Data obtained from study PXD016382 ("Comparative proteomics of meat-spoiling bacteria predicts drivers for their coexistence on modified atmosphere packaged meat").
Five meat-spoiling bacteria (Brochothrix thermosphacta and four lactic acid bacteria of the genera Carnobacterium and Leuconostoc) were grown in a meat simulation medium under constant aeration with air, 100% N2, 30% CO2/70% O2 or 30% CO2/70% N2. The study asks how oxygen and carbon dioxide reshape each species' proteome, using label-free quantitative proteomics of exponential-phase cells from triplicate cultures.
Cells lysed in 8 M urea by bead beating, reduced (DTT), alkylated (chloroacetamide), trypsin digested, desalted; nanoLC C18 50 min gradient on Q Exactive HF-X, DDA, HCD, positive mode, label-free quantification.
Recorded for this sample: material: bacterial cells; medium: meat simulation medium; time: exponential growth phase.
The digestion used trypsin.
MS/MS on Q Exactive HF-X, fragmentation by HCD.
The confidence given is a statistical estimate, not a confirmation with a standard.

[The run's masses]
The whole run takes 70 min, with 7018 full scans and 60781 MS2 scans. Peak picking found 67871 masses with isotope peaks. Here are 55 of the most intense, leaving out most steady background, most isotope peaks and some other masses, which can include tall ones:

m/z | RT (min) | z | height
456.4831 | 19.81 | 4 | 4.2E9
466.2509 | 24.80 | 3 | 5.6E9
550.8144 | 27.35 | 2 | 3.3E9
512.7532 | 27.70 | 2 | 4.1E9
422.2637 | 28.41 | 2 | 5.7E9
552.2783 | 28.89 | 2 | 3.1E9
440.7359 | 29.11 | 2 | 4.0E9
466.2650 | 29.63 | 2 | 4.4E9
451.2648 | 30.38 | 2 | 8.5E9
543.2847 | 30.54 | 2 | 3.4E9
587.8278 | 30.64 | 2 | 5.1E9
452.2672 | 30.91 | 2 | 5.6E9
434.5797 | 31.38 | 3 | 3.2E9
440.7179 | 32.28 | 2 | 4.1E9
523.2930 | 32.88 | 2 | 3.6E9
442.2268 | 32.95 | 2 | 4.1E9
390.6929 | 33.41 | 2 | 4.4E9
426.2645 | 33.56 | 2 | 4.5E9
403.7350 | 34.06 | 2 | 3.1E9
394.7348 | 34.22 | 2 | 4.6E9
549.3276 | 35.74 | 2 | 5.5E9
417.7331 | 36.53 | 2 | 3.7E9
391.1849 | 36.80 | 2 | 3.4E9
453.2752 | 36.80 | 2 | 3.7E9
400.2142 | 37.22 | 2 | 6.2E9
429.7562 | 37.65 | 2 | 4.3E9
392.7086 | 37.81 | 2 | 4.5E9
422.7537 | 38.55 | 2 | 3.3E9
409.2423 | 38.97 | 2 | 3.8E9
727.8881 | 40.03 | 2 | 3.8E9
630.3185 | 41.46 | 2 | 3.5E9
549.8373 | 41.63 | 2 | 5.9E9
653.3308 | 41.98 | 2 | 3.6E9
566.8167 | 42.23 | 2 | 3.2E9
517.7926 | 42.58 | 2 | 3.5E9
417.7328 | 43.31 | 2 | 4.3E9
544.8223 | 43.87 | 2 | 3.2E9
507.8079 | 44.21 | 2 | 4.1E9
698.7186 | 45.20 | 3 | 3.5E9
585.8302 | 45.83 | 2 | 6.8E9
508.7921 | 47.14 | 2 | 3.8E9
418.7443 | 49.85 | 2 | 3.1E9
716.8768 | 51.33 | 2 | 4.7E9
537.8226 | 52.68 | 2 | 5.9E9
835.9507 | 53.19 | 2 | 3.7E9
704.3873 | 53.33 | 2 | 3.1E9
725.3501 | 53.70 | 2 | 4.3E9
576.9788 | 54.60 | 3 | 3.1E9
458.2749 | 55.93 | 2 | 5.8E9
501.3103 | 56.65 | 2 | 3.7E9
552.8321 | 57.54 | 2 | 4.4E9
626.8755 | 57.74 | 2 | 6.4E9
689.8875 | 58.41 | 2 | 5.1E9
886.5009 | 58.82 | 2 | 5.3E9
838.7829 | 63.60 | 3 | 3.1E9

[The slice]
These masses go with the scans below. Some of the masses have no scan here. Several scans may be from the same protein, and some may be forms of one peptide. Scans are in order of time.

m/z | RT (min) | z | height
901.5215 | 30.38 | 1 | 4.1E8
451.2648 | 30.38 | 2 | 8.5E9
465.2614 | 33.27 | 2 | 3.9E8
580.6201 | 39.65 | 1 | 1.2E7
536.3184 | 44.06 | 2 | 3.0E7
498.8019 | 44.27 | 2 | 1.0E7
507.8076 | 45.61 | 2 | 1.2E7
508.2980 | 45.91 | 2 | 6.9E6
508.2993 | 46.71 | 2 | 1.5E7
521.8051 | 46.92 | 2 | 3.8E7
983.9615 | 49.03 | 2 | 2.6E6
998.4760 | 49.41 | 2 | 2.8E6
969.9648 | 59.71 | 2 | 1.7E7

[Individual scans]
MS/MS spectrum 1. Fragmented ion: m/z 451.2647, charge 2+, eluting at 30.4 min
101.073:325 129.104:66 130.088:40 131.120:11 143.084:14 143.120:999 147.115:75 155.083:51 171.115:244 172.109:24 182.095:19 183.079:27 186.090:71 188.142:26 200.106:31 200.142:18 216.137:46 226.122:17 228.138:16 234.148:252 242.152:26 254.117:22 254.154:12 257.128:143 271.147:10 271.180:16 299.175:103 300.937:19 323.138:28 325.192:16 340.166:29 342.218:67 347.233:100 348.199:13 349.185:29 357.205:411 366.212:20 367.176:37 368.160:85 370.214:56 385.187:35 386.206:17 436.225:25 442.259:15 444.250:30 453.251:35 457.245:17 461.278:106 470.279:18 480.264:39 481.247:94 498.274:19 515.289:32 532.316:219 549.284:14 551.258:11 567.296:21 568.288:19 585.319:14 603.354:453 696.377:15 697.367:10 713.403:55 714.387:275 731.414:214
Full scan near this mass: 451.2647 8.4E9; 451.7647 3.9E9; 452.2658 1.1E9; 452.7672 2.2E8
Peptide: GLQAANISK
Certainty: 0.99
Alternative assignments: none in contention
Identified fragments:
- a2, 143.120
- y6, 603.354
- y7-H2O++, 357.205
- Q immonium, 101.073
- y7-NH3, 714.387
- y2, 234.148
- b2, 171.115
- y5, 532.316
- y7, 731.414
- internal AAN, 257.128
- y4, 461.278
- b3, 299.175
- y3, 347.233
- y1, 147.115
- internal AN, 186.090
- a4, 342.218
- y1-H2O, 129.104
- b4, 370.214
- y7-H2O, 713.403
- y2-H2O, 216.137
- y1-NH3, 130.088
- internal QAAN, 385.187
- y5-NH3, 515.289
- internal QA, 200.106
- y4-NH3, 444.250
- internal LQ, 242.152
- internal QA-CO, 172.109
- y7++, 366.212
- internal NI-CO, 200.142
- internal ANIS, 386.206
- internal NI, 228.138
- a3, 271.180
- parent-H2O++, 442.259
- internal AA, 143.084

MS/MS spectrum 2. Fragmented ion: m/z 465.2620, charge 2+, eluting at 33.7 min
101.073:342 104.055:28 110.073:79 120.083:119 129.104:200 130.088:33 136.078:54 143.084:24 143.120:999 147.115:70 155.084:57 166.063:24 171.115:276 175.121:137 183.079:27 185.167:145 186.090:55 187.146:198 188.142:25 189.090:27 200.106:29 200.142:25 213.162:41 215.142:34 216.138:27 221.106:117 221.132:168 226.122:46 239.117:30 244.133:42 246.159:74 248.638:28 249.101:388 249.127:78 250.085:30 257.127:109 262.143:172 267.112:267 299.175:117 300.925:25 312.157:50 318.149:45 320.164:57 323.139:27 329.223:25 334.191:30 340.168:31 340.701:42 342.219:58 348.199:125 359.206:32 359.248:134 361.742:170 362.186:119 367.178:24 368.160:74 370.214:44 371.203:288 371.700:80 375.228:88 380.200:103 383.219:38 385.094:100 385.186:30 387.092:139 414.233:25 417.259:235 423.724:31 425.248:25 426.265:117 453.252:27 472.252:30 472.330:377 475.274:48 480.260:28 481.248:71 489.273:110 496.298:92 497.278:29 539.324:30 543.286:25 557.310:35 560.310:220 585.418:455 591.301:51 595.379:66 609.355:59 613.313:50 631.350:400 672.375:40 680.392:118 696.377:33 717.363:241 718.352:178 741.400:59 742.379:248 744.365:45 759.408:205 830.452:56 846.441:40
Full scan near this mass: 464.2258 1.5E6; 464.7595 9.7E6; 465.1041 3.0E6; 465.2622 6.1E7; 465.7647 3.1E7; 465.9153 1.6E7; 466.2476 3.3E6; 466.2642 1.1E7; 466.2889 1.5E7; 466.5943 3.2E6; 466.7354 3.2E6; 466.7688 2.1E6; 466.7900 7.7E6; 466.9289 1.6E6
Compared with scan 1, the neutral mass is about 27.99 Da heavier. Recurring here: that scan's b2, b3, b4 and y1. Shifted by that mass: scan 1's y2 to 262.143, y3 to 375.228, y4 to 489.273, y5 to 560.310, y6 to 631.350.
Peptide: GLQAANIS(fo)K
Certainty: 0.90
Alternative assignments: none in contention
Identified fragments:
- a2, 143.120
- y6, 631.350
- Q immonium, 101.073
- y7-H2O++, 371.203
- b2, 171.115
- y7-NH3, 742.379
- y5, 560.310
- y7, 759.408
- y1-H2O, 129.104
- y2, 262.143
- b3, 299.175
- y4, 489.273
- internal AAN, 257.127
- y3, 375.228
- y1, 147.115
- y7-H2O, 741.400
- a4, 342.219
- b4, 370.214
- y2-H2O, 244.133
- y1-NH3, 130.088
- internal QAAN, 385.186
- y5-NH3, 543.286

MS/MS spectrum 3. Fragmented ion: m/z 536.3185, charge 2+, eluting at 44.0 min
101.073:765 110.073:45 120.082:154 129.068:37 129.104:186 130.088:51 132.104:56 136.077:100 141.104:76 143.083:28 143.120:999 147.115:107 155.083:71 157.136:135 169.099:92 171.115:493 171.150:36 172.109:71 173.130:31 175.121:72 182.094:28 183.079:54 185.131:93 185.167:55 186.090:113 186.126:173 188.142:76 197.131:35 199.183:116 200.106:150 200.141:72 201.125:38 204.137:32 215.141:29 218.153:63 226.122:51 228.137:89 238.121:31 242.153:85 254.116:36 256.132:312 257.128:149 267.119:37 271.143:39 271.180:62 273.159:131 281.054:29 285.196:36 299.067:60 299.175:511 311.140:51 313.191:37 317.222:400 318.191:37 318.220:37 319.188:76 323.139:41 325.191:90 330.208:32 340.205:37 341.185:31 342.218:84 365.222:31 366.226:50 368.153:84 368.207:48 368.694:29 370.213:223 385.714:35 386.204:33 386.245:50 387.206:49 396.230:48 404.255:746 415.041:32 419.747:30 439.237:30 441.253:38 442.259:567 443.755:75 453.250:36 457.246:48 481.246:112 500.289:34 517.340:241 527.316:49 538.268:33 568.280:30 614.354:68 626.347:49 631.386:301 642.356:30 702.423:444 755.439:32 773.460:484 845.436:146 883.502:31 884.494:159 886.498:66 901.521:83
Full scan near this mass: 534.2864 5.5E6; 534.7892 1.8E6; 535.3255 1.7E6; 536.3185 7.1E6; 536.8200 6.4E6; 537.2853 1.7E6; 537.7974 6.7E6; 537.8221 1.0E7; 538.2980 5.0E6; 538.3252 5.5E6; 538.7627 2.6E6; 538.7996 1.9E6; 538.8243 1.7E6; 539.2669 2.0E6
Compared with scan 1, the neutral mass is about 170.11 Da heavier. The peaks in common include that scan's b2, b3 and b4. Moved by the same mass: scan 1's y1 to 317.222 (y2 here), y2 to 404.255 (y3 here), y3 to 517.340 (y4 here), y4 to 631.386 (y5 here), y5 to 702.423 (y6 here).
Peptide: GLQAANISK(cam)L
Certainty: 0.75
Alternative assignments: none in contention
Identified fragments:
- a2, 143.120
- Q immonium, 101.073
- y3, 404.255
- y8-H2O++, 442.259
- b3, 299.175
- b2, 171.115
- y7, 773.460
- y6, 702.423
- y2, 317.222
- y5, 631.386
- y4, 517.340
- b4, 370.213
- y8-NH3, 884.494
- internal QA, 200.106
- internal AAN, 257.128
- internal SK(cam), 273.159
- internal AN, 186.090
- internal NI, 228.137
- internal LQ, 242.153
- a4, 342.218
- y8, 901.521
- internal NI-CO, 200.141
- internal QA-CO, 172.109
- y5-NH3, 614.354
- a3, 271.180
- y1, 132.104
- y3-H2O, 386.245
- parent-H2O++, 527.316
- internal QAA, 271.143
- internal IS, 201.125
- b5, 441.253
- internal LQA, 313.191
- internal NISK(cam), 500.289
- b6-NH3, 538.268
- internal IS-CO, 173.130
- internal AA, 143.083

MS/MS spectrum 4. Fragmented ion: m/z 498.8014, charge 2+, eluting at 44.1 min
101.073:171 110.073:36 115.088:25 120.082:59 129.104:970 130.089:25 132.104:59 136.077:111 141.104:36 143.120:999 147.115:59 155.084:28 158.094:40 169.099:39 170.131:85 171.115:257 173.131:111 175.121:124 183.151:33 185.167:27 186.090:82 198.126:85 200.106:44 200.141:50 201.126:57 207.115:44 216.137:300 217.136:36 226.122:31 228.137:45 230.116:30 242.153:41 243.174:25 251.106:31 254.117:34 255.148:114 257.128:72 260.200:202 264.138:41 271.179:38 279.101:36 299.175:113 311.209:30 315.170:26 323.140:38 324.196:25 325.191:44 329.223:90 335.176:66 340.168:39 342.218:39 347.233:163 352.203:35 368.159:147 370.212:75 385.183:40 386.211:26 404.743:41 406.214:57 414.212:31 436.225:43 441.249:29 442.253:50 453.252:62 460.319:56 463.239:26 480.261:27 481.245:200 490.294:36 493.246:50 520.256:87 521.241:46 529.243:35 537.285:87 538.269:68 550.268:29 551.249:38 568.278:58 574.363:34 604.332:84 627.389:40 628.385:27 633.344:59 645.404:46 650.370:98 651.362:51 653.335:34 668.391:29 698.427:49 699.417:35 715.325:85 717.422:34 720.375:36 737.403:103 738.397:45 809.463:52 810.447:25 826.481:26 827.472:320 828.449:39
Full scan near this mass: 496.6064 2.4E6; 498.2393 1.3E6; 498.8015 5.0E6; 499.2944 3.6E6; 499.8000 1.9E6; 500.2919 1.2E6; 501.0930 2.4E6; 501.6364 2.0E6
Peptide: unidentified

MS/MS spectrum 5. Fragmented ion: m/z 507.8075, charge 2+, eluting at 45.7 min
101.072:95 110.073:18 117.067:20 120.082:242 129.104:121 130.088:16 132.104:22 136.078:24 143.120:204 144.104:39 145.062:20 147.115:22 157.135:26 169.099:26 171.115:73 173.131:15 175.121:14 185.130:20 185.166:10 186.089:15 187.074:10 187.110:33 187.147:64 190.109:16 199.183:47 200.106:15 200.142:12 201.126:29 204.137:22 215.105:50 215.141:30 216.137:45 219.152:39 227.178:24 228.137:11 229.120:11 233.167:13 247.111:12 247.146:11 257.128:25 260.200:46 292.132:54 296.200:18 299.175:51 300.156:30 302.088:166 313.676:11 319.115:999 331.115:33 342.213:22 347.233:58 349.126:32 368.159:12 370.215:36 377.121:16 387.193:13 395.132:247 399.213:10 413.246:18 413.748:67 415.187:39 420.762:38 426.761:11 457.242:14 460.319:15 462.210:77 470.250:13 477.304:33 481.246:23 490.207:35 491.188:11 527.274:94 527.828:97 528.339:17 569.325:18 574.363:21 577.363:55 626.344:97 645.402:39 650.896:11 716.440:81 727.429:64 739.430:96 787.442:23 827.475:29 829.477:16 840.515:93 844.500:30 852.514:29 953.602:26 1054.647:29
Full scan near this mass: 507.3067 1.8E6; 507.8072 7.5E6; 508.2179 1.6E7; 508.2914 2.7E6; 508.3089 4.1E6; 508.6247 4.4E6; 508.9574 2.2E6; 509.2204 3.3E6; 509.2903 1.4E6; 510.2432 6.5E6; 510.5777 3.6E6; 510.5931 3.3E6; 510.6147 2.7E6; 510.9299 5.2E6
Against scan 1, the neutral mass is about 113.09 Da heavier. Shared peaks include that scan's b2, b3 and b4. Moved by the same mass: that scan's y1 to 260.200 (y2 here), y2 to 347.233 (y3 here), y3 to 460.319 (y4 here), y4 to 574.363 (y5 here), y5 to 645.402 (y6 here).
Peptide: GLQAANISKL
Certainty: 0.99
Alternative assignments: none in contention
Identified fragments:
- a2, 143.120
- Q immonium, 101.072
- y7, 716.440
- b2, 171.115
- y8-H2O++, 413.748
- y3, 347.233
- b3, 299.175
- y2, 260.200
- y6, 645.402
- b4, 370.215
- y8, 844.500
- y8-NH3, 827.475
- y1, 132.104
- y5, 574.363
- y4, 460.319

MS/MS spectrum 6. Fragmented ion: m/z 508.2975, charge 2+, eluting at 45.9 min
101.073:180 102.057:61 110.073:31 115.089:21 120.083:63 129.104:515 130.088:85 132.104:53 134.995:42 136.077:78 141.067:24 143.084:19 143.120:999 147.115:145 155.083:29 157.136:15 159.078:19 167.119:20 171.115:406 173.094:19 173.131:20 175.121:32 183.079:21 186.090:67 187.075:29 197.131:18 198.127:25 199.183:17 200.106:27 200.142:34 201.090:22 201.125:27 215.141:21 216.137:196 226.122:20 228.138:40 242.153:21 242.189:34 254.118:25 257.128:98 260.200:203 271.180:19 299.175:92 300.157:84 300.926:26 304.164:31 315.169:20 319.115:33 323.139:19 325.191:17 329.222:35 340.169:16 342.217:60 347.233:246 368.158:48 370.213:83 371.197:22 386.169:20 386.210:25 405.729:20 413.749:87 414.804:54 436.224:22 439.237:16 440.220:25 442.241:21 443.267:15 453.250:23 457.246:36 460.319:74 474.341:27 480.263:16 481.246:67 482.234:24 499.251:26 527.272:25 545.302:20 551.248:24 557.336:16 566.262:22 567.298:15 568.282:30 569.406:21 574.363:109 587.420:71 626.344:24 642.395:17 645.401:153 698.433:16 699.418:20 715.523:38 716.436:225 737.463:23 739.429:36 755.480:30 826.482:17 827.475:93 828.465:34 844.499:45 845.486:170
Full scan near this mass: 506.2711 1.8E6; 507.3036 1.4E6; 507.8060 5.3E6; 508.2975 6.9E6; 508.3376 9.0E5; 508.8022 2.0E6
Against scan 5, this peptide measures about 0.98 Da heavier. Recurring here: scan 5's b2, y1, y2, y3, y4, y5, y6 and y7. Moved by the same mass: that scan's b3 to 300.157, b4 to 371.197, y8 to 845.486.
Peptide: GLQ(deam)AANISKL
Certainty: 0.95
Alternative assignments: none in contention
Identified fragments:
- a2, 143.120
- b2, 171.115
- y3, 347.233
- y7, 716.436
- y2, 260.200
- internal SK, 216.137
- y8, 845.486
- y6, 645.401
- y5, 574.363
- internal AAN, 257.128
- y8-H2O, 827.475
- internal ANI, 299.175
- b3, 300.157
- internal AANI, 370.213
- y4, 460.319
- internal AN, 186.090
- y1, 132.104
- internal NI, 228.138
- y3-H2O, 329.222
- internal NI-CO, 200.142
- y2-H2O, 242.189
- internal IS, 201.125
- internal ANIS, 386.210
- internal SK-H2O, 198.127
- internal Q(deam)A, 201.090
- b4, 371.197
- internal AA-CO, 115.089
- internal NIS, 315.169
- internal IS-CO, 173.131
- y7-NH3, 699.418
- internal Q(deam)AAN, 386.169
- internal Q(deam)A-CO, 173.094
- internal AA, 143.084
- y5-NH3, 557.336
- y7-H2O, 698.433
- internal NISK, 443.267

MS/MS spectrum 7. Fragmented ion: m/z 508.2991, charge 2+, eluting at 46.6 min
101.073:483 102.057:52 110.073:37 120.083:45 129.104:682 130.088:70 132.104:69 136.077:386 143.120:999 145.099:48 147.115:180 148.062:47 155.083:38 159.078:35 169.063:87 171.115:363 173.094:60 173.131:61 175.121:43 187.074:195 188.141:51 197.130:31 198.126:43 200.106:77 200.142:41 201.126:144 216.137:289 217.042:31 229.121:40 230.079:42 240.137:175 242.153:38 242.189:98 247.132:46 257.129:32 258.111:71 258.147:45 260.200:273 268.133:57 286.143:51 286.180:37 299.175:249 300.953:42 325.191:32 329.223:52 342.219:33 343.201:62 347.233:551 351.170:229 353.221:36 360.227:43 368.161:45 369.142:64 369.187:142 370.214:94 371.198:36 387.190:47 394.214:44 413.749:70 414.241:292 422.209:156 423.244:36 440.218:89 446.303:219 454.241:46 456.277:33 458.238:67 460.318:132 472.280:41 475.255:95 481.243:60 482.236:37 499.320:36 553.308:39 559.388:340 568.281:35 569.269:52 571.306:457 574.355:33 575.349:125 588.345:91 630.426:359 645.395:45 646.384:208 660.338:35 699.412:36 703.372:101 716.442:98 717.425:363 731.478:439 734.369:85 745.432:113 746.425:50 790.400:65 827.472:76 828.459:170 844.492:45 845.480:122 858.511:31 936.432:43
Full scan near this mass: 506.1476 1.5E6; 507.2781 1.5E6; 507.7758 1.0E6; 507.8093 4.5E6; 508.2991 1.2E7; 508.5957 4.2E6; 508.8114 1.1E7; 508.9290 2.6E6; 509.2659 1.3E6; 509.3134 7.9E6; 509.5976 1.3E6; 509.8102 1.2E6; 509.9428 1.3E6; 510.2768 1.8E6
The same precursor as scan 6. A modification may sit on another residue here, which would move the fragments between the two sites. Shared peaks include scan 6's b2, y1, y2, y3, y4 and y8.
Peptide: GLQAAN(deam)ISKL
Certainty: 0.99
Alternative assignments: none in contention
Identified fragments:
- a2, 143.120
- y3, 347.233
- Q immonium, 101.073
- y7, 717.425
- b2, 171.115
- y8-H2O++, 414.241
- y2, 260.200
- b3, 299.175
- y6, 646.384
- y8-NH3, 828.459
- y4, 460.318
- y5, 575.349
- y8, 845.480
- y2-H2O, 242.189
- b4, 370.214
- y8-H2O, 827.472
- internal AAN(deam), 258.111
- y1, 132.104
- y3-H2O, 329.223
- internal AN(deam)IS, 387.190
- internal AAN(deam)I, 371.198
- y8++, 423.244
- y7-H2O, 699.412
- a4, 342.219

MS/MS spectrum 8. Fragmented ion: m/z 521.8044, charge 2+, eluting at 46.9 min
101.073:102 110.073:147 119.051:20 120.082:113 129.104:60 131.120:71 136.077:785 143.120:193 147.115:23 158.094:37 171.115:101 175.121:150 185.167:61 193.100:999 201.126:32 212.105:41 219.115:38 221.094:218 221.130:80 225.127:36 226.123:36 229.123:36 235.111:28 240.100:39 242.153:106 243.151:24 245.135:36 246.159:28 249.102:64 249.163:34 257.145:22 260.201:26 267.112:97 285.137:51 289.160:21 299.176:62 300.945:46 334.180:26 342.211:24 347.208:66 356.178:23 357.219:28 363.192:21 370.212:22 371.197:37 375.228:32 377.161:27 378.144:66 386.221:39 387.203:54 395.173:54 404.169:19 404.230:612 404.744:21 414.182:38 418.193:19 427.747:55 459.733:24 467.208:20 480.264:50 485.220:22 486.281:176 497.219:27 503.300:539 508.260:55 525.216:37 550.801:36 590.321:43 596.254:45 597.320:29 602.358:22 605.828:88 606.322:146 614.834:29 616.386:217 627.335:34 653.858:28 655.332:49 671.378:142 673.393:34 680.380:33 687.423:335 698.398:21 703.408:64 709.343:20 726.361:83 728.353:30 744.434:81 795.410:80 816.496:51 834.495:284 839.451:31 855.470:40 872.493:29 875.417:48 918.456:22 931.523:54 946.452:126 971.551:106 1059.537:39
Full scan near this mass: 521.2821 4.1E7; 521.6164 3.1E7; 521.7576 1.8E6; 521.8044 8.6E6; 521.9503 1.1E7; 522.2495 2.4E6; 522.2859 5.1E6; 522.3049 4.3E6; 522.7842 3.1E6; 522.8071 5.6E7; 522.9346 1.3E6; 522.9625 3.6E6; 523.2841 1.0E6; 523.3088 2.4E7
Peptide: GLQAANIS(fo)KL
Certainty: 0.40
Alternative assignments: none in contention
Identified fragments:
- a2, 143.120
- Q immonium, 101.073
- b2, 171.115
- y7, 744.434
- b3, 299.176
- y8-H2O++, 427.747
- y8-NH3, 855.470
- y6, 673.393
- y3, 375.228
- y8, 872.493
- y3-H2O, 357.219
- y2, 260.201
- b4, 370.212
- y5, 602.358

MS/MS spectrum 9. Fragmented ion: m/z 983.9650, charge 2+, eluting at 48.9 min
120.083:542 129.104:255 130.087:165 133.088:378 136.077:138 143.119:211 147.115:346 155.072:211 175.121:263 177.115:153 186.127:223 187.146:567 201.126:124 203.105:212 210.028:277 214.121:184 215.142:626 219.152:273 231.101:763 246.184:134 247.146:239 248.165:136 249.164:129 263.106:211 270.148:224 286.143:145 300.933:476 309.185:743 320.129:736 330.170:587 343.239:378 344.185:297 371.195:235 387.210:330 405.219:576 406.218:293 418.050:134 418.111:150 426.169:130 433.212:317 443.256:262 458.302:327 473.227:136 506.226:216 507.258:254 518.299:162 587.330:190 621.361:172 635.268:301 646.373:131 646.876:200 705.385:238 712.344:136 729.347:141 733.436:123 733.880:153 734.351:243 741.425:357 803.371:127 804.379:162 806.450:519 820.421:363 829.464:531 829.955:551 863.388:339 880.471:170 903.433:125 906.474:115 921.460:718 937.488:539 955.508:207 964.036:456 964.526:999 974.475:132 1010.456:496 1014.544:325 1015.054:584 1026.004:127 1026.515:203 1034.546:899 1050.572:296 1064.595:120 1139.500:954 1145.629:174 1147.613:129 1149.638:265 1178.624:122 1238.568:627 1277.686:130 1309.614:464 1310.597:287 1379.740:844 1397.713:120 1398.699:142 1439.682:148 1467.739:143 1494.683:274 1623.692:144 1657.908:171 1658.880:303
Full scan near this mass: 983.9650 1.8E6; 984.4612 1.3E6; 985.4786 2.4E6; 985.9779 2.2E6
Peptide: TLEEGQAVEFEVETS(fo)DR
Certainty: 0.65
Alternative assignments: TLEEGQAVEFEVET(fo)SDR, 0.25
Identified fragments, taking the likeliest candidate:
- y9, 1139.500
- y10, 1238.568
- b2, 215.142
- internal VET, 330.170
- a2, 187.146
- F immonium, 120.083
- y8, 1010.456
- y11, 1309.614
- y7, 863.388
- y5, 635.268
- b3, 344.185
- y13, 1494.683
- y1, 175.121
- y6, 734.351
- y4, 506.226
- b7, 729.347
- b4, 473.227
- y14-H2O++, 803.371

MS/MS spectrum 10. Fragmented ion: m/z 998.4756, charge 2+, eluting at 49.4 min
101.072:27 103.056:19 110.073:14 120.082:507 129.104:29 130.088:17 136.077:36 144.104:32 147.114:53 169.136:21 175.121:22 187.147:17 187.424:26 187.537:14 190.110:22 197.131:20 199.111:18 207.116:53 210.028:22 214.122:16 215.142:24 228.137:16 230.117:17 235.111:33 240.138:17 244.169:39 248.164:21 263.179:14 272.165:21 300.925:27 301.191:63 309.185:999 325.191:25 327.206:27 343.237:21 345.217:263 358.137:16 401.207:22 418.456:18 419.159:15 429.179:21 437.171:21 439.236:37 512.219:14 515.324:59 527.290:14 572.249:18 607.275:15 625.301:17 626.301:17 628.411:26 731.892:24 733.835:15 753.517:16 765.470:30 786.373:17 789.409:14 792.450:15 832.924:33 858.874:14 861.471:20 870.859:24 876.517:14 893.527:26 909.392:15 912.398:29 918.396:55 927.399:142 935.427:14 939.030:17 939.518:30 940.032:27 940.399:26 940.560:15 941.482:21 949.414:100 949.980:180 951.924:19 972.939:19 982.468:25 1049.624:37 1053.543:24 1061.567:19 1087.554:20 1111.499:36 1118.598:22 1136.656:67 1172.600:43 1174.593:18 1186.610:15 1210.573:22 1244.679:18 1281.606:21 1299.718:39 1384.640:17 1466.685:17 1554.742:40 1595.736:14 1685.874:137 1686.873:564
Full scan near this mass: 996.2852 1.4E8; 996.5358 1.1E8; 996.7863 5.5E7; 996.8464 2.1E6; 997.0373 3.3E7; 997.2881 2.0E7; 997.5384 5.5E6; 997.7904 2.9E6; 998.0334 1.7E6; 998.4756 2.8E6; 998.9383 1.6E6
Peptide: (cam)-TLEEGQAVEFEVETSDR
Certainty: 0.35
Alternative assignments: none in contention
Identified fragments:
- F immonium, 120.082
- a2, 244.169
- y9, 1111.499
- Q immonium, 101.072
- y8, 982.468
- b3, 401.207
- y1, 175.121
- y10, 1210.573
- y11, 1281.606
- b2, 272.165
- b7, 786.373
- y13, 1466.685
- y5, 607.275
- y14, 1595.736

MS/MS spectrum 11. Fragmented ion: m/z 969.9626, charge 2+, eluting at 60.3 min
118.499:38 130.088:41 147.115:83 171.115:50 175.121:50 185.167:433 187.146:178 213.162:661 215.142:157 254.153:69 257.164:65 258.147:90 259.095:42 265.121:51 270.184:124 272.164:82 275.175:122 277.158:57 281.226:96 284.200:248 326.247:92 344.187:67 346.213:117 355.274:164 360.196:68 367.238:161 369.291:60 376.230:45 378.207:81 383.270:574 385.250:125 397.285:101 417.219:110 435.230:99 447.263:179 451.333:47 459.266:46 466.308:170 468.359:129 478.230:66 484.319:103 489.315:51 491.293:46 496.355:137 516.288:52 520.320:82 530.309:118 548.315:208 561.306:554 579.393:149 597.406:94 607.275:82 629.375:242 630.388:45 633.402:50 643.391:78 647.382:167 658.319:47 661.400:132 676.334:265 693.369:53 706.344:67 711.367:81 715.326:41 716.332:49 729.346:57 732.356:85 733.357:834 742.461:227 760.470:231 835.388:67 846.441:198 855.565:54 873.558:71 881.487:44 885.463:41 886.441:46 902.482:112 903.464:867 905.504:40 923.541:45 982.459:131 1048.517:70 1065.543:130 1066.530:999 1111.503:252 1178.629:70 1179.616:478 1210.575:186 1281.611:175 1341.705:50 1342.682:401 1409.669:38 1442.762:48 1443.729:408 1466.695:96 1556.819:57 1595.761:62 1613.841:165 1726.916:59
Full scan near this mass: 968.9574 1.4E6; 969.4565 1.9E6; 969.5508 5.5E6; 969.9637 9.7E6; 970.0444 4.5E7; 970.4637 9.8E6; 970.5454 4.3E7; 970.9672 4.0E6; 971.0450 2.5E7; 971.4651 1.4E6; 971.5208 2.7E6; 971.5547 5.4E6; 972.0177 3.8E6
Peptide: TLEEGQAVEFEVETSDR
Certainty: 0.90
Alternative assignments: none in contention
Identified fragments:
- y9, 1111.503
- y10, 1210.575
- a2, 187.146
- y11, 1281.611
- b2, 215.142
- y8, 982.459
- y13, 1466.695
- y5, 607.275
- b3, 344.187
- y6, 706.344
- y7, 835.388
- y4, 478.230
- b7, 729.346
- y1, 175.121
- b6, 658.319
- y12, 1409.669

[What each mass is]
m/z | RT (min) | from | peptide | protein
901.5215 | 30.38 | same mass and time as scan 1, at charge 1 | GLQAANISK | Cold-shock protein (A0AB35G037)
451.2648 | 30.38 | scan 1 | GLQAANISK | Cold-shock protein (A0AB35G037)
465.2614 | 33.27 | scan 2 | GLQAANIS(fo)K | Cold-shock protein (A0AB35G037)
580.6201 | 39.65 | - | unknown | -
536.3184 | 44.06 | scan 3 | GLQAANISK(cam)L (uncertain) | Cold-shock protein (A0AB35G037), if the peptide is right
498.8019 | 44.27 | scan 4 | unknown | -
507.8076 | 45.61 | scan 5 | GLQAANISKL | Cold-shock protein (A0AB35G037)
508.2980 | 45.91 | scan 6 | GLQ(deam)AANISKL | Cold-shock protein (A0AB35G037)
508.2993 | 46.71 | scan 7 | GLQAAN(deam)ISKL | Cold-shock protein (A0AB35G037)
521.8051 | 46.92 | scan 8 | GLQAANIS(fo)KL (only a guess) | Cold-shock protein (A0AB35G037), if the peptide is right
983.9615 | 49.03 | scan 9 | TLEEGQAVEFEVETS(fo)DR (site uncertain) | Cold-shock protein (A0AB35G037)
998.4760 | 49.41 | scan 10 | (cam)-TLEEGQAVEFEVETSDR (only a guess) | Cold-shock protein (A0AB35G037), if the peptide is right
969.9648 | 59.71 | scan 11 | TLEEGQAVEFEVETSDR | Cold-shock protein (A0AB35G037)

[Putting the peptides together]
- Scans 1, 2, 5, 6, 7, 9 and 11: 3 peptides of Cold-shock protein (KII88_07250, A0AB35G037). These scans cover residues 40-66 of its 66 residues. Scans 3, 8 and 10 may belong here too.